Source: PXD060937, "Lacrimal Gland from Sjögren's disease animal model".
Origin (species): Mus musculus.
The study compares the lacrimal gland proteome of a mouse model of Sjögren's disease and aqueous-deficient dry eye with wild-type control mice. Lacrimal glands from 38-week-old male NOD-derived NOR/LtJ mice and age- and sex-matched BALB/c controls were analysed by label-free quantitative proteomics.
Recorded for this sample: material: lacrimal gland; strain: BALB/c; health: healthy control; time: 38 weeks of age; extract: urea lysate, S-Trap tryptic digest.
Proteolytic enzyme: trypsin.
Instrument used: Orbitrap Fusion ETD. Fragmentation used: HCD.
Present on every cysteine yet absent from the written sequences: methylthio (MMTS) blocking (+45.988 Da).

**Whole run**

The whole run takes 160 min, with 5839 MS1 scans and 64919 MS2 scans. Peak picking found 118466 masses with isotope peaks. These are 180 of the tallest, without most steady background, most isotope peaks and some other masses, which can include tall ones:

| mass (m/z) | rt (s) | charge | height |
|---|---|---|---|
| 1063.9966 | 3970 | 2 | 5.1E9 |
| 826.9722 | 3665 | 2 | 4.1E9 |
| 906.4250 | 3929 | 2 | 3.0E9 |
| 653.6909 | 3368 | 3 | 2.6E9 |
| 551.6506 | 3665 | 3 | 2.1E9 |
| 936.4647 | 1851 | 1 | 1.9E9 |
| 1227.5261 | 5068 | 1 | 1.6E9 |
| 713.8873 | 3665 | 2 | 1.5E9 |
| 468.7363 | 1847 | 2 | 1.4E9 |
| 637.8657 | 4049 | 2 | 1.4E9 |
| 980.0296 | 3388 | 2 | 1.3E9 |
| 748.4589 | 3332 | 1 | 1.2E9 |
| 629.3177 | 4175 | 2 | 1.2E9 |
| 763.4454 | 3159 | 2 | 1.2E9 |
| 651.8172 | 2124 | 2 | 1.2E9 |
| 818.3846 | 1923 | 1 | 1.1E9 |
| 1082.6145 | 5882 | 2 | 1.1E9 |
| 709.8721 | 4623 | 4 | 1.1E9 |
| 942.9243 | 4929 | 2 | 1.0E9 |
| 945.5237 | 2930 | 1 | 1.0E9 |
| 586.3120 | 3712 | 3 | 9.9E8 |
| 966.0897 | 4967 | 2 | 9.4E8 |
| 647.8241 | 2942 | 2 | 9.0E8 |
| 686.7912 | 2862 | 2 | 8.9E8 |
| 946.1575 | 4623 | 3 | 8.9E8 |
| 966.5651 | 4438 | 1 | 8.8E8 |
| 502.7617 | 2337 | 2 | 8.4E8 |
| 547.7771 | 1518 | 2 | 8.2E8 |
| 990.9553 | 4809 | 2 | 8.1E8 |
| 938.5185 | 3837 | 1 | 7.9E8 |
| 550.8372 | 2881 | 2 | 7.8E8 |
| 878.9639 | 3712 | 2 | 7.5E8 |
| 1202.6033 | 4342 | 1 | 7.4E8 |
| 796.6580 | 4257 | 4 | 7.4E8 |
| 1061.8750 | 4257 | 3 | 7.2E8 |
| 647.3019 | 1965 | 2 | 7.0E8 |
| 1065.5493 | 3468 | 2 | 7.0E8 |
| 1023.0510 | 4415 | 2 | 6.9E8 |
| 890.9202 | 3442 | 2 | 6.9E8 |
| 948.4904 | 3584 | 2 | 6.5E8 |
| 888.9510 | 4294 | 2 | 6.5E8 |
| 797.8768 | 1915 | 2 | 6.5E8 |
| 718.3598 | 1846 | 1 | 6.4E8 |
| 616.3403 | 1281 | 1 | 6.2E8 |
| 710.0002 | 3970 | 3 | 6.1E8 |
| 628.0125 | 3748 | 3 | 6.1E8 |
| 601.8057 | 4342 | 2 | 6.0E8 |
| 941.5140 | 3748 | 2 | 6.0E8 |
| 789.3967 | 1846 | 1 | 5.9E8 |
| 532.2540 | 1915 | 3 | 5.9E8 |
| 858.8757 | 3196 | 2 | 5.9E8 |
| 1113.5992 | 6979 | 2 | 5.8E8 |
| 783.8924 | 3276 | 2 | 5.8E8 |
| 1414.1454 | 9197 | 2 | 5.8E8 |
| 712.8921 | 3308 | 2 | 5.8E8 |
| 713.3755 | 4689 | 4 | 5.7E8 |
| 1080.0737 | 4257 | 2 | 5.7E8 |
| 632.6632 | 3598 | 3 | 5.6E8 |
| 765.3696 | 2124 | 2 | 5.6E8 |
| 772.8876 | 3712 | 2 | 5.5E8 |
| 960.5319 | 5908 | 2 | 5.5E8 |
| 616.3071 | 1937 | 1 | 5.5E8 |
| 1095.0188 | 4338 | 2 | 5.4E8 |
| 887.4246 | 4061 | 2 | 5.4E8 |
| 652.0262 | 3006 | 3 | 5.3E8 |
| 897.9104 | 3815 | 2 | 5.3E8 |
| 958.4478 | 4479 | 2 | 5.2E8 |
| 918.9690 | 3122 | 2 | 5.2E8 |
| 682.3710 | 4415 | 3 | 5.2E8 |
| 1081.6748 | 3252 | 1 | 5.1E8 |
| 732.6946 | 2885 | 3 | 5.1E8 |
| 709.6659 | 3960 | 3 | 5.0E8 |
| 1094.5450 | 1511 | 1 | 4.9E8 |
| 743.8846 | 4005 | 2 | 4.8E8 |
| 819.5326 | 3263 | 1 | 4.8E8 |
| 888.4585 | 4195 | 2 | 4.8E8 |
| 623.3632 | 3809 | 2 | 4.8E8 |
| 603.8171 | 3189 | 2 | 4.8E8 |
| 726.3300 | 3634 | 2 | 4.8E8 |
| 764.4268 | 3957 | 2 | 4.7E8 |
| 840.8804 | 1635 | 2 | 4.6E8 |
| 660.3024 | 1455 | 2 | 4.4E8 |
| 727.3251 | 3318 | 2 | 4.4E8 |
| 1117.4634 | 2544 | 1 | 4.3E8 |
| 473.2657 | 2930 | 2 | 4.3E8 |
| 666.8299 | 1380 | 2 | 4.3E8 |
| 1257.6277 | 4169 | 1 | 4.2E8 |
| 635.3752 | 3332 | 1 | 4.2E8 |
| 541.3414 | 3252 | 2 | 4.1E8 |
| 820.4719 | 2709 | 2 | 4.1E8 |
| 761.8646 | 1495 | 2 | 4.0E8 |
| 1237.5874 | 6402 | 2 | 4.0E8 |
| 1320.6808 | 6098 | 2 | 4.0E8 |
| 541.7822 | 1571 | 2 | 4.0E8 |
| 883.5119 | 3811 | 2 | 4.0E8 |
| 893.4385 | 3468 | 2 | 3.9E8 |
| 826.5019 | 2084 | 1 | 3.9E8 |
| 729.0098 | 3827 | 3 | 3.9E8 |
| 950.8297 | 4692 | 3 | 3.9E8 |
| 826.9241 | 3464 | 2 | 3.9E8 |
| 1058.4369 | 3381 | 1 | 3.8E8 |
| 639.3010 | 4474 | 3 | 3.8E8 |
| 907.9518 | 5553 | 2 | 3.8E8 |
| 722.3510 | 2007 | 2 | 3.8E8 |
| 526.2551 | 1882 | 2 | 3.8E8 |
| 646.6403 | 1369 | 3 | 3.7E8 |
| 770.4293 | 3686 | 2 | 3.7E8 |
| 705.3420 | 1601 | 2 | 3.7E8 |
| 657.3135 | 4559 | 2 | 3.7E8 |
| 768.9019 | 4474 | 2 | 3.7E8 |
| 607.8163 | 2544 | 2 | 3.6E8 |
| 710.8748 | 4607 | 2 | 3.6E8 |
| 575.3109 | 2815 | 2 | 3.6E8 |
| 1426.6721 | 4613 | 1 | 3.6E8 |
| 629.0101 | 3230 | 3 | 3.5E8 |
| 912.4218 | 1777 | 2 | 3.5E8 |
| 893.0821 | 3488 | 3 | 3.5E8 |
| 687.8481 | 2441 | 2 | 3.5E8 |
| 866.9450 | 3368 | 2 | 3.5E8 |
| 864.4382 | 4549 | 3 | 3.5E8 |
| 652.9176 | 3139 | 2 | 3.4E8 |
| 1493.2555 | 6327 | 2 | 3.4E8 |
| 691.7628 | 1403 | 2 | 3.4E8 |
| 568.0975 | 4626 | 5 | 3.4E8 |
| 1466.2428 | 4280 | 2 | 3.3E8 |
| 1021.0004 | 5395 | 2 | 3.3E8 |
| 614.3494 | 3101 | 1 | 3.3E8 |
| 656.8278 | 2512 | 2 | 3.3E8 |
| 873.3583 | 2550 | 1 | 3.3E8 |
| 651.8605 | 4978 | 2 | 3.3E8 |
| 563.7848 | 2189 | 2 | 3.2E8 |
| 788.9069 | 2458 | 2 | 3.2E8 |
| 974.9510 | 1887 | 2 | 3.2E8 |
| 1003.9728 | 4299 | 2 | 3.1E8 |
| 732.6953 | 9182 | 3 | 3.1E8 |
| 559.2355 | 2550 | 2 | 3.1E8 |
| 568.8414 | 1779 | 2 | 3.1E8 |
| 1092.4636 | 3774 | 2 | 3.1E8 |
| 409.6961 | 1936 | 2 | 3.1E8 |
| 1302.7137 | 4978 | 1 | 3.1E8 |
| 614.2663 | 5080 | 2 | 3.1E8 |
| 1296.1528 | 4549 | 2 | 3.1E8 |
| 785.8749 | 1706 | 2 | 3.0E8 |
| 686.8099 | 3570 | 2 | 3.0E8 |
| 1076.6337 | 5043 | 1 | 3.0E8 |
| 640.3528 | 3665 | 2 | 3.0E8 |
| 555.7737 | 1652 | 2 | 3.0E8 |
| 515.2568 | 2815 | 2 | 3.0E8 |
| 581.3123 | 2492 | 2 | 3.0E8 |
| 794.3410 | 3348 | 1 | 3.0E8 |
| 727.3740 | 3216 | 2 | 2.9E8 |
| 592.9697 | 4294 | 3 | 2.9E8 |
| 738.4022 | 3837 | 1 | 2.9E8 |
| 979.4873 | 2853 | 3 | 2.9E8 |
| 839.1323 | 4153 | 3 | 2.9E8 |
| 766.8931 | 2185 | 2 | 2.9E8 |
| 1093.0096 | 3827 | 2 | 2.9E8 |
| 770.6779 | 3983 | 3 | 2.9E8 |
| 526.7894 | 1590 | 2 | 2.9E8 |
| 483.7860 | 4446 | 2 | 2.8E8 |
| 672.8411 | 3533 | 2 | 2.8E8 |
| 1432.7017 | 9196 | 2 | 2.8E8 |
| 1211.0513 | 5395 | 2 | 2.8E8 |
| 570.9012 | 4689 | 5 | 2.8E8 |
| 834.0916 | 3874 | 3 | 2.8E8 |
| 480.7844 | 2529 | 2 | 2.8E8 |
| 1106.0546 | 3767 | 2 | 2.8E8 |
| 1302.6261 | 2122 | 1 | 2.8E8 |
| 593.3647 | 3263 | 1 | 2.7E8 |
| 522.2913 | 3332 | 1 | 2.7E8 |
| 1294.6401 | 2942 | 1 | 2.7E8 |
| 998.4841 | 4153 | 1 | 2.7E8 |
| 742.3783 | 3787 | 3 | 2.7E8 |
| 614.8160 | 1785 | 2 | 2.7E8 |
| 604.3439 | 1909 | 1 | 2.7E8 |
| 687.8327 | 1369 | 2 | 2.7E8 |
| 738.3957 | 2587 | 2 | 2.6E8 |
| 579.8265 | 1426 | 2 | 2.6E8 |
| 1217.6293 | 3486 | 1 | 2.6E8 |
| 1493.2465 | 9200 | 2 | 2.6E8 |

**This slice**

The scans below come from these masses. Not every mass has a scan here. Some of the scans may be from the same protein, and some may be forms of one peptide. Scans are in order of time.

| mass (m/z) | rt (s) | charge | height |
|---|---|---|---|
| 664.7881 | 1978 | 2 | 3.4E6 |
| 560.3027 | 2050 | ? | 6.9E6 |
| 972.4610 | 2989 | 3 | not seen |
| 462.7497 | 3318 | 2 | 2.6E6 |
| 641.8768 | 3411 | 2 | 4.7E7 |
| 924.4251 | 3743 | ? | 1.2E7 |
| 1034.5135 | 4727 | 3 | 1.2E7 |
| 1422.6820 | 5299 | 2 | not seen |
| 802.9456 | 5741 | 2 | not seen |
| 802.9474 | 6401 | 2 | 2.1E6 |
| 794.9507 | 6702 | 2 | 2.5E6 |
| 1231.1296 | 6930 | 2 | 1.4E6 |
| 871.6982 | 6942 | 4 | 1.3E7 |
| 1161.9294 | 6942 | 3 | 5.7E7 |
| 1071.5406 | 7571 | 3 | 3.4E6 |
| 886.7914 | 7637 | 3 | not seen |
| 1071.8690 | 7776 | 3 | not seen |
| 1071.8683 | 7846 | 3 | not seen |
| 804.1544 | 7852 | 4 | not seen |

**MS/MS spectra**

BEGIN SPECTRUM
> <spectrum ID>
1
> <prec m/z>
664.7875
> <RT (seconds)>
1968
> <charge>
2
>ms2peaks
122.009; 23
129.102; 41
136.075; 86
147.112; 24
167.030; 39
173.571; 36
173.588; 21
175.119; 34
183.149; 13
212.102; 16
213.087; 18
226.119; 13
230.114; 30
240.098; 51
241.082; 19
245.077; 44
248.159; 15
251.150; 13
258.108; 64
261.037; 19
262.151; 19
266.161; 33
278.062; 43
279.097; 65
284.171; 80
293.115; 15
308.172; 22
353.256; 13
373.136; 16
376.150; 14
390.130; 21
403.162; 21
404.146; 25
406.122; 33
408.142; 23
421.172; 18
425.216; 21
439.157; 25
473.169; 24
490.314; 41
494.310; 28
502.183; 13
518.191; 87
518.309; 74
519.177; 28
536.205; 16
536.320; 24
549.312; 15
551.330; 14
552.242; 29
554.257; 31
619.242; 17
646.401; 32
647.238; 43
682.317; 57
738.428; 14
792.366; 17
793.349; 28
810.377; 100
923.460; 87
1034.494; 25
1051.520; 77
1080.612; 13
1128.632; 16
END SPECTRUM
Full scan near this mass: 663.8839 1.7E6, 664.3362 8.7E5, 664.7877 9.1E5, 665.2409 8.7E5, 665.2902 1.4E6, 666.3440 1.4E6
Matches:
1) CQQLQQEYSR (99%)
Annotation:
- y1, 175.119
- y2, 262.151
- y3, 425.216
- y4, 554.257
- y5, 682.317
- y6, 810.377
- y7, 923.460
- y8, 1051.520
- b2, 278.062
- b3, 406.122
- y6-H2O, 792.366
- y6-NH3, 793.349
- y8-NH3, 1034.494
- b2-NH3, 261.037
- b4-NH3, 502.183
- a1, 122.009
- QEY-H2O internal, 403.162
- QEY internal, 421.172
- immonium Y, 136.075

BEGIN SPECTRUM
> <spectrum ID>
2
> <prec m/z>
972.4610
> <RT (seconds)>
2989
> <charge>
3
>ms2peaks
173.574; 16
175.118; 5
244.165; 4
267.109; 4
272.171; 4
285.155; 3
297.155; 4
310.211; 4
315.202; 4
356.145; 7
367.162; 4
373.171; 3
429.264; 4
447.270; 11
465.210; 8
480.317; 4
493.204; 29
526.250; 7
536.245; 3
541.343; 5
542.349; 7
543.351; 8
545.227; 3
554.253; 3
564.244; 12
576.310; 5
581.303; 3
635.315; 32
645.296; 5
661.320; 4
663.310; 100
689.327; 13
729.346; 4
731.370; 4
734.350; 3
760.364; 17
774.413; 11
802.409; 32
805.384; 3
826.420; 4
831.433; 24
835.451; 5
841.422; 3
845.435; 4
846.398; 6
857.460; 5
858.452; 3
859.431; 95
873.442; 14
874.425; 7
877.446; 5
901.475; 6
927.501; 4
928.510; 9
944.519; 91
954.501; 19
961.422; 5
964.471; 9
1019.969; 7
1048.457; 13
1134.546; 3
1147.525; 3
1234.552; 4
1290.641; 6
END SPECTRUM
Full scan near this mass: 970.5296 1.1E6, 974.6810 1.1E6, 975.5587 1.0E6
Matches: not identified

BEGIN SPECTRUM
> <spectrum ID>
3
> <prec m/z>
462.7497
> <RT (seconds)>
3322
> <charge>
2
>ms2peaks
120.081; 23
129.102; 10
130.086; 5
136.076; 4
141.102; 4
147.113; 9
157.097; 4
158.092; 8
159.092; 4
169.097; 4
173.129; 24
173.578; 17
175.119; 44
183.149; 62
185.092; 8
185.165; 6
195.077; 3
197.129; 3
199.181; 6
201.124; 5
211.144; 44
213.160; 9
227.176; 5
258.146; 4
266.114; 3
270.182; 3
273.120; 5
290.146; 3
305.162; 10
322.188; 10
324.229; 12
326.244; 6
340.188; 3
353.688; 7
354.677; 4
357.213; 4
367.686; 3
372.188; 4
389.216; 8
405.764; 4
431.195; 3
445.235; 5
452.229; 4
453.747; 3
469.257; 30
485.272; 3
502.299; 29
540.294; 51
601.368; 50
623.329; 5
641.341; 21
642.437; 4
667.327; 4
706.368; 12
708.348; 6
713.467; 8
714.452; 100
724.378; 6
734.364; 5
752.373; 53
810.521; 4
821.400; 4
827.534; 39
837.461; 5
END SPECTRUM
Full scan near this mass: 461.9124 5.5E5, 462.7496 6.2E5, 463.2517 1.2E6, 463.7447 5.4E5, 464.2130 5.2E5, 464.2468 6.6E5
Matches:
1) SLT(-h2o)TAFFR (85%)
Annotation:
- y1, 175.119
- y2, 322.188
- y3, 469.257
- y4, 540.294
- y5, 641.341
- y6, 724.378
- y7, 837.461
- b2, 201.124
- y1-NH3, 158.092
- y2-NH3, 305.162
- y3-NH3, 452.229
- y5-H2O, 623.329
- y6-H2O, 706.368
- y6-H2O(2+), 353.688
- a2, 173.129
- precursor-H2O(2+), 453.747
- immonium F, 120.081

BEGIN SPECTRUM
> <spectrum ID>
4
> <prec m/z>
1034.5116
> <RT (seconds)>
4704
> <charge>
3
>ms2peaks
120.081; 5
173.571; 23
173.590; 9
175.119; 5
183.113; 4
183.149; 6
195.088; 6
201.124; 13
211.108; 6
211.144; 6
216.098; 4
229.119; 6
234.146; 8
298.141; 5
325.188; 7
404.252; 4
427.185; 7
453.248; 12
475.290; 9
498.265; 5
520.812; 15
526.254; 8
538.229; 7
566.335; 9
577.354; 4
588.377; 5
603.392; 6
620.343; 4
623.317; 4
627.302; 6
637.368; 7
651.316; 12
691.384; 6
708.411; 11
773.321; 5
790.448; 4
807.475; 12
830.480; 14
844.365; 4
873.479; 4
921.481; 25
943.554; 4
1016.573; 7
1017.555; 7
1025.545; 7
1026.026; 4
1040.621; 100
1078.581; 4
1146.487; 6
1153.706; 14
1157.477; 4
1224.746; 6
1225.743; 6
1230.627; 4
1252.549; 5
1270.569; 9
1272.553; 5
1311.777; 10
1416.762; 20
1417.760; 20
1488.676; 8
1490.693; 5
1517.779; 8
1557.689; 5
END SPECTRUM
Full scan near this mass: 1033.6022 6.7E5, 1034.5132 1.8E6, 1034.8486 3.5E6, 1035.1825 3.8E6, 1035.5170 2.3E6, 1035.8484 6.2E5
Matches:
1) EVESVTPEHCIFASNTSALPINQIAAVSK (99%)
Annotation:
- y2, 234.146
- y4, 404.252
- y5, 475.290
- y6, 588.377
- y8, 830.480
- y9, 943.554
- y10, 1040.621
- y10(2+), 520.812
- y11, 1153.706
- y11(2+), 577.354
- y12, 1224.746
- y13, 1311.777
- b2, 229.119
- b10, 1157.477
- b11, 1270.569
- b13, 1488.676
- b2-H2O, 211.108
- b4-H2O, 427.185
- b5-H2O, 526.254
- b6-H2O, 627.302
- b11-H2O, 1252.549
- b14-H2O, 1557.689
- a2, 201.124
- LP-CO internal, 183.149
- LP internal, 211.144
- NT internal, 216.098
- PIN internal, 325.188
- PINQ internal, 453.248
- PINQI internal, 566.335
- PINQIA internal, 637.368
- PEHCIF internal, 773.321
- immonium F, 120.081
- y12 M+1, 1225.743

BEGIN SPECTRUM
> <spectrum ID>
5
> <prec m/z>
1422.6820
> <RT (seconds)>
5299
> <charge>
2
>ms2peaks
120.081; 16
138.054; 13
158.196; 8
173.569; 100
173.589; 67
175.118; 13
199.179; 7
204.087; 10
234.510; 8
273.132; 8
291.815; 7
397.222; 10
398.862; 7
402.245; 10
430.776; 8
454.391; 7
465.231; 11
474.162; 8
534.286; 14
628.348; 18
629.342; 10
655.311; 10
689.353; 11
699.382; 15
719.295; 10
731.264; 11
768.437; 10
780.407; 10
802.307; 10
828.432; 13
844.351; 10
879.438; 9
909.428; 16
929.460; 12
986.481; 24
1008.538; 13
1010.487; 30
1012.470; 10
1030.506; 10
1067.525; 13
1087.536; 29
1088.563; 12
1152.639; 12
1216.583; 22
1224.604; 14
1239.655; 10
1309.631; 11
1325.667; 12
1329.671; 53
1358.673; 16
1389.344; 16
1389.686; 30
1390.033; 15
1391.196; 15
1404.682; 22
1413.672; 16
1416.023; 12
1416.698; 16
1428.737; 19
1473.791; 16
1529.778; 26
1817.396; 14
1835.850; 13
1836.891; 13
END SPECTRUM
Matches:
1) IDWGDDAAAASEITVLETGTEAPEGVAR (90%)
Annotation:
- y1, 175.118
- y4, 402.245
- y6, 628.348
- y7, 699.382
- y8, 828.432
- y9, 929.460
- y10, 986.481
- y11, 1087.536
- y12, 1216.583
- y13, 1329.671
- y14, 1428.737
- y15, 1529.778
- b8, 844.351
- precursor-H2O(2+), 1413.672
- DWGD internal, 474.162

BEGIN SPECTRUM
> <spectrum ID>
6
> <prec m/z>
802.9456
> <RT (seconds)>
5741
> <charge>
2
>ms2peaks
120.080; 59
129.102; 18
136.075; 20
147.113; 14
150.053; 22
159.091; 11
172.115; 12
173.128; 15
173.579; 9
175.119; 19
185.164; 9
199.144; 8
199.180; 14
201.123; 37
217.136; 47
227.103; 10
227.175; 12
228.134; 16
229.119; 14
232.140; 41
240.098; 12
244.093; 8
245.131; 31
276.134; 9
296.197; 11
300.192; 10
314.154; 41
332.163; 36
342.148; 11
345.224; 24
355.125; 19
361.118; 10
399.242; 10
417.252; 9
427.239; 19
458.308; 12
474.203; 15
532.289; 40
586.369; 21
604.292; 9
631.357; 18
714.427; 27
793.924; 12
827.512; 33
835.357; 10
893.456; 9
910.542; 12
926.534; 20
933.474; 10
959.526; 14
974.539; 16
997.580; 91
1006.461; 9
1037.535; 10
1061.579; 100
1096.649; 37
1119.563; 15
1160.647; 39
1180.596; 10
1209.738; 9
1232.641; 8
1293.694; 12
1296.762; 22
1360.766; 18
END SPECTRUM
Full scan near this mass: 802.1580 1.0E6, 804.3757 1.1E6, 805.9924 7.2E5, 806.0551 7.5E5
Matches:
1) MLSLVSM(ox)LQQLIGR (99%)
Annotation:
- y1, 175.119
- y2, 232.140
- y3, 345.224
- y4, 458.308
- y5, 586.369
- y6, 714.427
- y7, 827.512
- y8, 974.539
- y9, 1061.579
- y10, 1160.647
- y12, 1360.766
- b2, 245.131
- b3, 332.163
- y8-CH4SO, 910.542
- y9-CH4SO, 997.580
- y10-CH4SO, 1096.649
- y11-CH4SO, 1209.738
- y12-CH4SO, 1296.762
- b3-H2O, 314.154
- b4-H2O, 427.239
- a2, 217.136
- LS-CO internal, 173.128
- LI-CO internal, 199.180
- LS internal, 201.123
- LI internal, 227.175
- SLV internal, 300.192

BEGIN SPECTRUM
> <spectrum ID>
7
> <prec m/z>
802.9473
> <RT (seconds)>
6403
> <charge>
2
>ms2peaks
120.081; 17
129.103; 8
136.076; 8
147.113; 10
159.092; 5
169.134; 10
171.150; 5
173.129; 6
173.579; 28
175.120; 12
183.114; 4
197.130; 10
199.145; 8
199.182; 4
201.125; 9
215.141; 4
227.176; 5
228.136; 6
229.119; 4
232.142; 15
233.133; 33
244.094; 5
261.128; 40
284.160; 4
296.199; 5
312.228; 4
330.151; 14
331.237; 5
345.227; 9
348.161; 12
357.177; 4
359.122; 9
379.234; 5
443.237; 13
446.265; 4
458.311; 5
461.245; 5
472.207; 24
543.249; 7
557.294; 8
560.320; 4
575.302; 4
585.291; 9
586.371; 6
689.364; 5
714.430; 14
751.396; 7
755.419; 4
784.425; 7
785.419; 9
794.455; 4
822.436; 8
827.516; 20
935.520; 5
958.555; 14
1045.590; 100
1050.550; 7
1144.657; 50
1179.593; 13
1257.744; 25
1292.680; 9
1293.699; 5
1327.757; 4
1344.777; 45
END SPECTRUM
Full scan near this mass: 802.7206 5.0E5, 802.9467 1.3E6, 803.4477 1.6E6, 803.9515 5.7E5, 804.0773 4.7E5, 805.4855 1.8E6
Same precursor as scan 6, but 11 min later. A modification may sit on another residue here, which would move the fragments between the two sites. Shared peaks include scan 6's y1, y2, y3, y4, y5, y6 and y7.
Matches:
1) M(ox)LSLVSMLQQLIGR (99%)
Annotation:
- y1, 175.120
- y2, 232.142
- y3, 345.227
- y4, 458.311
- y5, 586.371
- y6, 714.430
- y7, 827.516
- y8, 958.555
- y9, 1045.590
- y10, 1144.657
- y11, 1257.744
- y12, 1344.777
- b2, 261.128
- b3, 348.161
- b4, 461.245
- b5, 560.320
- y12-NH3, 1327.757
- b2-CH4SO, 197.130
- b3-CH4SO, 284.160
- b3-H2O, 330.151
- b4-H2O, 443.237
- a2, 233.133
- LS-CO internal, 173.129
- LS-H2O internal, 183.114
- LI-CO internal, 199.182
- LS internal, 201.125
- LI internal, 227.176

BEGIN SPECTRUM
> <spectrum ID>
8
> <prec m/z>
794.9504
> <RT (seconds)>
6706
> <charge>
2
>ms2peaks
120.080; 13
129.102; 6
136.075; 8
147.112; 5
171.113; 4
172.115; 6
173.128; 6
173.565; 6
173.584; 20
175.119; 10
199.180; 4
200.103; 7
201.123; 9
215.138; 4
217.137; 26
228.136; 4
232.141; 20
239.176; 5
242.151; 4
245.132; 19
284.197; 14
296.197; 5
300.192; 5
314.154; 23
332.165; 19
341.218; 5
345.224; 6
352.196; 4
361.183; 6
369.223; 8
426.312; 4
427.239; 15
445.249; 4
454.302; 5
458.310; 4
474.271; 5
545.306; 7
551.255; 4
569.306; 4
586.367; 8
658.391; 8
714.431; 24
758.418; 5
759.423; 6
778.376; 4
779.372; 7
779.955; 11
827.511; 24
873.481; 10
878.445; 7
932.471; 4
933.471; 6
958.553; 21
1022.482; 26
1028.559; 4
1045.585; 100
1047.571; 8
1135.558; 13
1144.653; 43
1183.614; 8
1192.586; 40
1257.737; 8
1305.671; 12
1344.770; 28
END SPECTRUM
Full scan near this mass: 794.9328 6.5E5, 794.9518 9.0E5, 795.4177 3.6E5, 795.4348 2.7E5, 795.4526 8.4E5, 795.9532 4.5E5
Relative to scan 6, this peptide measures about 15.99 Da lighter. The peaks in common include scan 6's b3, y1, y2, y3, y4, y5, y6 and y7. Moved by the same mass: scan 6's y8 to 958.553, y9 to 1045.585, y10 to 1144.653, y12 to 1344.770.
Matches:
1) MLSLVSMLQQLIGR (99%)
Annotation:
- y1, 175.119
- y2, 232.141
- y3, 345.224
- y4, 458.310
- y5, 586.367
- y6, 714.431
- y7, 827.511
- y8, 958.553
- y9, 1045.585
- y10, 1144.653
- y11, 1257.737
- y12, 1344.770
- b2, 245.132
- b3, 332.165
- b4, 445.249
- y9-NH3, 1028.559
- b3-H2O, 314.154
- b4-H2O, 427.239
- a2, 217.137
- IG internal, 171.113
- LS-CO internal, 173.128
- LS internal, 201.123
- LQ internal, 242.151
- LIG internal, 284.197
- SLV internal, 300.192

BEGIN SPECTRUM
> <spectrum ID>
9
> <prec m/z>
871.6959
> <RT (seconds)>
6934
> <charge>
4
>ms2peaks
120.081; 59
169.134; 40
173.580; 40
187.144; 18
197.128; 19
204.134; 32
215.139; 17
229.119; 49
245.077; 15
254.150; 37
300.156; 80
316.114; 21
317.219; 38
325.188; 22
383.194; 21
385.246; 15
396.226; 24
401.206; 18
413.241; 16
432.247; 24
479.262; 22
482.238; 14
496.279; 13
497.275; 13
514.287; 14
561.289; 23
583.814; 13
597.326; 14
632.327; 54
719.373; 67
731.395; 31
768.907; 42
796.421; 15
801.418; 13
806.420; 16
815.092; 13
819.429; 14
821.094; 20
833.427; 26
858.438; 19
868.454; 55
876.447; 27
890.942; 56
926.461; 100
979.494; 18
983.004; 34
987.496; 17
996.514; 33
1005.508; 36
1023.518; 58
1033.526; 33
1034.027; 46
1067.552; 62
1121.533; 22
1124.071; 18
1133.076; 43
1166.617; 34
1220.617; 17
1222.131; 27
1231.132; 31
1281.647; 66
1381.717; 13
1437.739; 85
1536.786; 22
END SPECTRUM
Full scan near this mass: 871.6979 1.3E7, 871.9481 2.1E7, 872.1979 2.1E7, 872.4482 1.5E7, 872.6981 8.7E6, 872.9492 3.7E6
Matches:
1) LDALTTGFGFPVGAATLADEVGVDVAQHVAEDLGK (99%)
Annotation:
- y2, 204.134
- y3, 317.219
- y4, 432.247
- y5, 561.289
- y6, 632.327
- y7, 731.395
- y8, 868.454
- y9, 996.514
- y10, 1067.552
- y11, 1166.617
- y11(2+), 583.814
- y12, 1281.647
- y14, 1437.739
- y14(2+), 719.373
- y15(2+), 768.907
- y16(2+), 833.427
- y17(2+), 890.942
- y18(2+), 926.461
- y19(2+), 983.004
- y20(2+), 1033.526
- y23(2+), 1133.076
- y25(2+), 1231.132
- y25(3+), 821.094
- b2, 229.119
- b3, 300.156
- b4, 413.241
- b5, 514.287
- b8, 819.429
- b9, 876.447
- b10, 1023.518
- y9-NH3, 979.494
- y23-H2O(2+), 1124.071
- y25-H2O(2+), 1222.131
- b5-H2O, 496.279
- b6-H2O, 597.326
- b8-H2O, 801.418
- b9-H2O, 858.438
- b10-H2O, 1005.508
- a4, 385.246
- PV-CO internal, 169.134
- LT-CO internal, 187.144
- PV internal, 197.128
- LT internal, 215.139
- DE internal, 245.077
- PVG internal, 254.150
- ADE internal, 316.114
- PVGA internal, 325.188
- PVGAA internal, 396.226
- DALT internal, 401.206
- PVGAAT internal, 497.275
- immonium F, 120.081
- y20(2+) M+1, 1034.027

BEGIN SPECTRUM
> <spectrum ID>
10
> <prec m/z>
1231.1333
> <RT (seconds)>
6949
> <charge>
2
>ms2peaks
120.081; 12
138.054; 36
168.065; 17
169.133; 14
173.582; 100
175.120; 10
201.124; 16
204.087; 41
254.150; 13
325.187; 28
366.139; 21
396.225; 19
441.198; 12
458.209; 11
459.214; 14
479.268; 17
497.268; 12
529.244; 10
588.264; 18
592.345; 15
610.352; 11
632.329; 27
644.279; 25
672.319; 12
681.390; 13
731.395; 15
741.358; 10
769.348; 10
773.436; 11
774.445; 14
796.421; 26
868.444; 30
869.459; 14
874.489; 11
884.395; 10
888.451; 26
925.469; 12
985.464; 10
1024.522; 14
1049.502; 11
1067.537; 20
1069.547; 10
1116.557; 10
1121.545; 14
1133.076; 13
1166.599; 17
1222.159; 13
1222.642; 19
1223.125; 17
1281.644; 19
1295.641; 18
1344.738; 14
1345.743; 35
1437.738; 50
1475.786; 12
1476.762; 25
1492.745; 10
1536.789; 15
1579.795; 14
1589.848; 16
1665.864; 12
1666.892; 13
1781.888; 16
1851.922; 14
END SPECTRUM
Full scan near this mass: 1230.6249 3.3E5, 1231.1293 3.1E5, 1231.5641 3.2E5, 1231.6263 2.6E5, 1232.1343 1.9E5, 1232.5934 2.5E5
Relative to scan 9, this peptide measures about 1022.50 Da lighter. Recurring here: that scan's y6, y7, y8, y10, y11, y12, y14 and y23(2+).
Matches:
1) PVGAATLADEVGVDVAQHVAEDLGK (99%)
Annotation:
- y6, 632.329
- y7, 731.395
- y8, 868.444
- y10, 1067.537
- y11, 1166.599
- y12, 1281.644
- y14, 1437.738
- y15, 1536.789
- y16, 1665.864
- y18, 1851.922
- y23(2+), 1133.076
- b3, 254.150
- b4, 325.187
- b5, 396.225
- b6, 497.268
- b7, 610.352
- b8, 681.390
- b9, 796.421
- b10, 925.469
- b11, 1024.522
- b14, 1295.641
- b6-H2O, 479.268
- b7-H2O, 592.345
- a2, 169.133
- precursor-NH3(2+), 1222.642

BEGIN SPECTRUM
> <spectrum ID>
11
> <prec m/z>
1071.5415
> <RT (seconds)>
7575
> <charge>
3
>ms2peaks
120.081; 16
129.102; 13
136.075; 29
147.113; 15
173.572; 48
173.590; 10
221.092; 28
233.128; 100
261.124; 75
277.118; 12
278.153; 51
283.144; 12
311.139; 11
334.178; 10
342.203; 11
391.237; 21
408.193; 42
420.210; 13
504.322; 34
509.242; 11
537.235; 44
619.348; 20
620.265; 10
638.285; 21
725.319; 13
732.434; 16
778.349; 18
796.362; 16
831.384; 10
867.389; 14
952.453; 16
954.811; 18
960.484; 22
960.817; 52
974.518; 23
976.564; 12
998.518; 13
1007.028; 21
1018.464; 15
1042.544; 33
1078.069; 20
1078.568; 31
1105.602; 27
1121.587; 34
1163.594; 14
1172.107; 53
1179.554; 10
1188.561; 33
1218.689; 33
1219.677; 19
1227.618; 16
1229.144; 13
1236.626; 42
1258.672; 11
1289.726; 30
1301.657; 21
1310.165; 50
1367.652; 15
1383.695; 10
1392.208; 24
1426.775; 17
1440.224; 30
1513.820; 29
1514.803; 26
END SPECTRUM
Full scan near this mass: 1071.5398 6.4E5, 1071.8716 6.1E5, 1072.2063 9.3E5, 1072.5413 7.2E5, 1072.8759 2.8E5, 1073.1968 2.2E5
Matches:
1) YGIPYFETSAANGTNISHAIEMLLDLIMK (99%)
Annotation:
- y1, 147.113
- y2, 278.153
- y3, 391.237
- y4, 504.322
- y5, 619.348
- y6, 732.434
- y8, 976.564
- y9, 1105.602
- y10, 1218.689
- y11, 1289.726
- y12, 1426.775
- y13, 1513.820
- y18(2+), 1007.028
- y19(2+), 1042.544
- y20(2+), 1078.069
- y21(2+), 1121.587
- y22(2+), 1172.107
- y23(2+), 1236.626
- y24(2+), 1310.165
- y26(2+), 1440.224
- y26(3+), 960.484
- b2, 221.092
- b3, 334.178
- y1-H2O, 129.102
- y2-NH3, 261.124
- y18-NH3(2+), 998.518
- y22-NH3(2+), 1163.594
- y23-H2O(2+), 1227.618
- y24-NH3(2+), 1301.657
- FE internal, 277.118
- YF-CO internal, 283.144
- YF internal, 311.139
- LLD internal, 342.203
- PYF internal, 408.193
- PYFE internal, 537.235
- PYFET internal, 638.285
- PYFETS internal, 725.319
- immonium F, 120.081
- immonium Y, 136.075
- y26(3+) M+1, 960.817
- y20(2+) M+1, 1078.568

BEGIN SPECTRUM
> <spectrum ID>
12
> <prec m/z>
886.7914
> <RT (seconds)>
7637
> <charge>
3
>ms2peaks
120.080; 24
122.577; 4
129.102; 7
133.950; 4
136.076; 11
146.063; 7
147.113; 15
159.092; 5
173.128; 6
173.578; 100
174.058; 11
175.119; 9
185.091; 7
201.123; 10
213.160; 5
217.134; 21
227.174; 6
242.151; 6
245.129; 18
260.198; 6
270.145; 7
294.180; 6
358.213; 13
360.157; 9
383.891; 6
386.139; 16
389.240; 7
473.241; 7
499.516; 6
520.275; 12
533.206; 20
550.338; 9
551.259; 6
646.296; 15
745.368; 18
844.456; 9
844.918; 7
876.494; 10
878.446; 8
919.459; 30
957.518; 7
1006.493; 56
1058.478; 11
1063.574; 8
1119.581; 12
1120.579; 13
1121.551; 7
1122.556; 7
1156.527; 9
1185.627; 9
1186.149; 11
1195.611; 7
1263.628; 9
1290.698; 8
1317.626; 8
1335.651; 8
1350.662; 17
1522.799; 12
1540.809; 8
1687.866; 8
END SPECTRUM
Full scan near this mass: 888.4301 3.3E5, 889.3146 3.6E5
Matches:
1) (ac)-MDPFLVLLHSLSGSLSGNDLMELK (99%)
Annotation:
- y1, 147.113
- y2, 260.198
- y3, 389.240
- y4, 520.275
- y8, 919.459
- y9, 1006.493
- y10, 1119.581
- y12, 1263.628
- y13, 1350.662
- y18(2+), 957.518
- y20(2+), 1063.574
- y22(2+), 1185.627
- b1, 174.058
- b3, 386.139
- b4, 533.206
- b5, 646.296
- b6, 745.368
- b10, 1195.611
- y1-H2O, 129.102
- b11-H2O, 1290.698
- a1, 146.063
- SL-CO internal, 173.128
- SL internal, 201.123
- LV internal, 213.160
- PF-CO internal, 217.134
- PF internal, 245.129
- PFL internal, 358.213
- DPF internal, 360.157
- DPFL internal, 473.241
- immonium F, 120.080
- y10 M+1, 1120.579

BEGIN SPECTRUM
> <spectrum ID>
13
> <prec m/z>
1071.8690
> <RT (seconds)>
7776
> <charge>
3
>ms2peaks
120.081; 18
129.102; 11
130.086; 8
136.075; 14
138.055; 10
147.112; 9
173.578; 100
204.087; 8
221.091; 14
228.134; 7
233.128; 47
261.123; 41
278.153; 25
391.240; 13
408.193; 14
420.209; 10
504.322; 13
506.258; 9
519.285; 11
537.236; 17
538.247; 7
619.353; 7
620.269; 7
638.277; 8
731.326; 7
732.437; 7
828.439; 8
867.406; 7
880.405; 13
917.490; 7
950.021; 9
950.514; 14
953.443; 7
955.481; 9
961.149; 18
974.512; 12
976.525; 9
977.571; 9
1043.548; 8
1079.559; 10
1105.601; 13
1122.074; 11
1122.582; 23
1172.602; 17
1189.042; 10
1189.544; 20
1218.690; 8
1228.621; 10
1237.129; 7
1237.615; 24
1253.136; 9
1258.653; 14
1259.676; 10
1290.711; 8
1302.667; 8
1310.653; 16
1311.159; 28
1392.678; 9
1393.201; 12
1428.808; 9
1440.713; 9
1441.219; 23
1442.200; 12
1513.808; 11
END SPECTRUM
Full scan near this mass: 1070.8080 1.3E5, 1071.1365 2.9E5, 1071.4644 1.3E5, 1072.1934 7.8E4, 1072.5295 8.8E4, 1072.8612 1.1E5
Against scan 11, this peptide measures about 0.98 Da heavier. The peaks in common include that scan's y2, y3, y4, y5, y6, y9, y10 and y13. Moved by the same mass, divided by the ion's charge: scan 11's y21(2+) to 1122.074, y22(2+) to 1172.602, y23(2+) to 1237.129, y24(2+) to 1310.653, y26(2+) to 1440.713.
Matches:
1) YGIPYFETSAAN(deam)GTNISHAIEMLLDLIMK (85%)
2) YGIPYFETSAANGTN(deam)ISHAIEMLLDLIMK (15%)
Annotation (first sequence):
- y1, 147.112
- y2, 278.153
- y3, 391.240
- y4, 504.322
- y5, 619.353
- y6, 732.437
- y9, 1105.601
- y10, 1218.690
- y13, 1513.808
- y17(2+), 950.021
- y21(2+), 1122.074
- y22(2+), 1172.602
- y23(2+), 1237.129
- y24(2+), 1310.653
- y26(2+), 1440.713
- b2, 221.091
- y1-H2O, 129.102
- y1-NH3, 130.086
- y2-NH3, 261.123
- y23-NH3(2+), 1228.621
- b8-H2O, 953.443
- PYF internal, 408.193
- PYFE internal, 537.236
- immonium F, 120.081
- immonium Y, 136.075
- y21(2+) M+1, 1122.582
- y24(2+) M+1, 1311.159
- y26(2+) M+1, 1441.219

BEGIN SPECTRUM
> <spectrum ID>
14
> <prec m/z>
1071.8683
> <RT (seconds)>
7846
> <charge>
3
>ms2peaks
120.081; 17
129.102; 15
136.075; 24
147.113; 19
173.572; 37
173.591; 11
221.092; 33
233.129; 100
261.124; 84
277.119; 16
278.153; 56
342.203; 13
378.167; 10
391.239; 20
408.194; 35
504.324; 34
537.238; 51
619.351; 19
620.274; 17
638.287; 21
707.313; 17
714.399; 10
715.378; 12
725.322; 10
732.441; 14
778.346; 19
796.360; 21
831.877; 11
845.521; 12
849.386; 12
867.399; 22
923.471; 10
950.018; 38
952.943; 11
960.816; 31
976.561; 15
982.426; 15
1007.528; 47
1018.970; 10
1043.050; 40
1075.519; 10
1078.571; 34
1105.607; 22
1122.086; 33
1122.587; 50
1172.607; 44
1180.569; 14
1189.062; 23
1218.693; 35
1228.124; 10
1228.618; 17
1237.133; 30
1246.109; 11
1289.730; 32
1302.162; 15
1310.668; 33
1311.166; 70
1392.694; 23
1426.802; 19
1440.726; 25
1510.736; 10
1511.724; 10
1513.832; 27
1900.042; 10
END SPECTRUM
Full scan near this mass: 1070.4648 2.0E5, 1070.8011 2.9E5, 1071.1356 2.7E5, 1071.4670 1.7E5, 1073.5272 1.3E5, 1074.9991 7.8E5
The same precursor as scan 13. The peaks in common include scan 13's y10, y13, y17(2+), y21(2+), y22(2+), y23(2+), y24(2+) and y26(2+).
Matches:
1) YGIPYFETSAAN(deam)GTNISHAIEMLLDLIMK (98%)
Annotation:
- y1, 147.113
- y2, 278.153
- y3, 391.239
- y4, 504.324
- y5, 619.351
- y6, 732.441
- y7, 845.521
- y8, 976.561
- y9, 1105.607
- y10, 1218.693
- y11, 1289.730
- y12, 1426.802
- y13, 1513.832
- y17(2+), 950.018
- y18(2+), 1007.528
- y19(2+), 1043.050
- y20(2+), 1078.571
- y21(2+), 1122.086
- y22(2+), 1172.607
- y23(2+), 1237.133
- y24(2+), 1310.668
- y26(2+), 1440.726
- y26(3+), 960.816
- b2, 221.092
- y1-H2O, 129.102
- y2-NH3, 261.124
- y23-H2O(2+), 1228.124
- y23-NH3(2+), 1228.618
- y24-NH3(2+), 1302.162
- FE internal, 277.119
- LLD internal, 342.203
- FET internal, 378.167
- PYF internal, 408.194
- PYFE internal, 537.238
- PYFET internal, 638.287
- PYFETS internal, 725.322
- immonium F, 120.081
- immonium Y, 136.075
- y21(2+) M+1, 1122.587
- y24(2+) M+1, 1311.166

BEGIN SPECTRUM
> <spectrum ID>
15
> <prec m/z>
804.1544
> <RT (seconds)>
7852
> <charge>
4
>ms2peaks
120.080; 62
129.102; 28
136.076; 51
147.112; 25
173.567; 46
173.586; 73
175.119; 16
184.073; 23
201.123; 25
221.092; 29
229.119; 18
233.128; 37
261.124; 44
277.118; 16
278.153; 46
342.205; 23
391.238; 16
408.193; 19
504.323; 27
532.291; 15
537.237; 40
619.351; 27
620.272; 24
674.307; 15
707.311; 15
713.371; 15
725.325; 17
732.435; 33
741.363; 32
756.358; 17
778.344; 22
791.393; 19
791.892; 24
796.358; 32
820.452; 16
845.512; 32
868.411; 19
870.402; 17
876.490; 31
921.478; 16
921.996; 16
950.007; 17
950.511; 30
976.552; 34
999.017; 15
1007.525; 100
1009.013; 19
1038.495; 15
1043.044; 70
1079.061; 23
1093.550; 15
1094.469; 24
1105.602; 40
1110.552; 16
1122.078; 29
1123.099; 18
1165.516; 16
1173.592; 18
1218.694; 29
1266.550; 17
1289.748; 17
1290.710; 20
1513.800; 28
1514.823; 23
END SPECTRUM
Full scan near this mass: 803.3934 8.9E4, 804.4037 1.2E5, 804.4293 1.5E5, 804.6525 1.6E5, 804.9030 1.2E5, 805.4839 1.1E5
Same neutral mass as scan 13, at another charge. Shared peaks include scan 13's y4, y5, y6, y9, y10, y13, y17(2+) and y21(2+).
Matches:
1) YGIPYFETSAAN(deam)GTNISHAIEMLLDLIMK (75%)
2) YGIPYFETSAANGTN(deam)ISHAIEMLLDLIMK (20%)
Annotation (first sequence):
- y1, 147.112
- y2, 278.153
- y3, 391.238
- y4, 504.323
- y5, 619.351
- y6, 732.435
- y7, 845.512
- y8, 976.552
- y9, 1105.602
- y10, 1218.694
- y13, 1513.800
- y17(2+), 950.007
- y18(2+), 1007.525
- y19(2+), 1043.044
- y21(2+), 1122.078
- b2, 221.092
- b6, 741.363
- b7, 870.402
- y1-H2O, 129.102
- y2-NH3, 261.124
- y18-NH3(2+), 999.017
- a6, 713.371
- IS internal, 201.123
- LD internal, 229.119
- FE internal, 277.118
- LLD internal, 342.205
- PYF internal, 408.193
- PYFE internal, 537.237
- immonium F, 120.080
- immonium Y, 136.076
- y17(2+) M+1, 950.511

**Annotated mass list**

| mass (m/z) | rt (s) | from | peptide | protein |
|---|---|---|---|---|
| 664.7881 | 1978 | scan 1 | CQQLQQEYSR | Cdk5rap3 |
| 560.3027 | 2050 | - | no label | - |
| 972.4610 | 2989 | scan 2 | no label | - |
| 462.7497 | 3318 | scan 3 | SLT(-h2o)TAFFR | Rab27a (or a close relative) |
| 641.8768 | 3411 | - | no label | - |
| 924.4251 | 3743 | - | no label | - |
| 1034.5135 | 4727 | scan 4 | EVESVTPEHCIFASNTSALPINQIAAVSK | Hadha |
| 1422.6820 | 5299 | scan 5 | IDWGDDAAAASEITVLETGTEAPEGVAR | Cdk5rap3 |
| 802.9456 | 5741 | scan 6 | MLSLVSM(ox)LQQLIGR | a variant or close relative of Cdk5rap3 |
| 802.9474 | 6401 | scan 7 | M(ox)LSLVSMLQQLIGR | a variant or close relative of Cdk5rap3 |
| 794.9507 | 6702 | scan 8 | MLSLVSMLQQLIGR | a variant or close relative of Cdk5rap3 |
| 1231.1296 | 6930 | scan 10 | PVGAATLADEVGVDVAQHVAEDLGK | Hadha |
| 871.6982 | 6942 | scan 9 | LDALTTGFGFPVGAATLADEVGVDVAQHVAEDLGK | Hadha |
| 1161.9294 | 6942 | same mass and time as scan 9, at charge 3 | LDALTTGFGFPVGAATLADEVGVDVAQHVAEDLGK | Hadha |
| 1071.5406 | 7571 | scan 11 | YGIPYFETSAANGTNISHAIEMLLDLIMK | Rab27a |
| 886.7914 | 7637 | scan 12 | (ac)-MDPFLVLLHSLSGSLSGNDLMELK | Fadd |
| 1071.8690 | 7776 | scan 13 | YGIPYFETSAAN(deam)GTNISHAIEMLLDLIMK (site uncertain) | Rab27a |
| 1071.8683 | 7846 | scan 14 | YGIPYFETSAAN(deam)GTNISHAIEMLLDLIMK | Rab27a |
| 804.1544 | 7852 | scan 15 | YGIPYFETSAAN(deam)GTNISHAIEMLLDLIMK (site uncertain) | Rab27a |

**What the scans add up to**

- Scans 1, 5, 6, 7 and 8: 3 peptides of CDK5 regulatory subunit-associated protein 3 (Cdk5rap3, Q99LM2) or of its close relatives.
- Scans 3, 11, 13, 14 and 15: 2 peptides of Ras-related protein Rab-27A (Rab27a, Q9ERI2). These scans cover residues 83-90 and 155-183 of its 221 residues. 1 of the peptides could also come from a close relative.
- Scans 4, 9 and 10: 3 peptides of Trifunctional enzyme subunit alpha, mitochondrial (Hadha, Q8BMS1). These scans cover residues 461-489 and 571-605 of its 763 residues.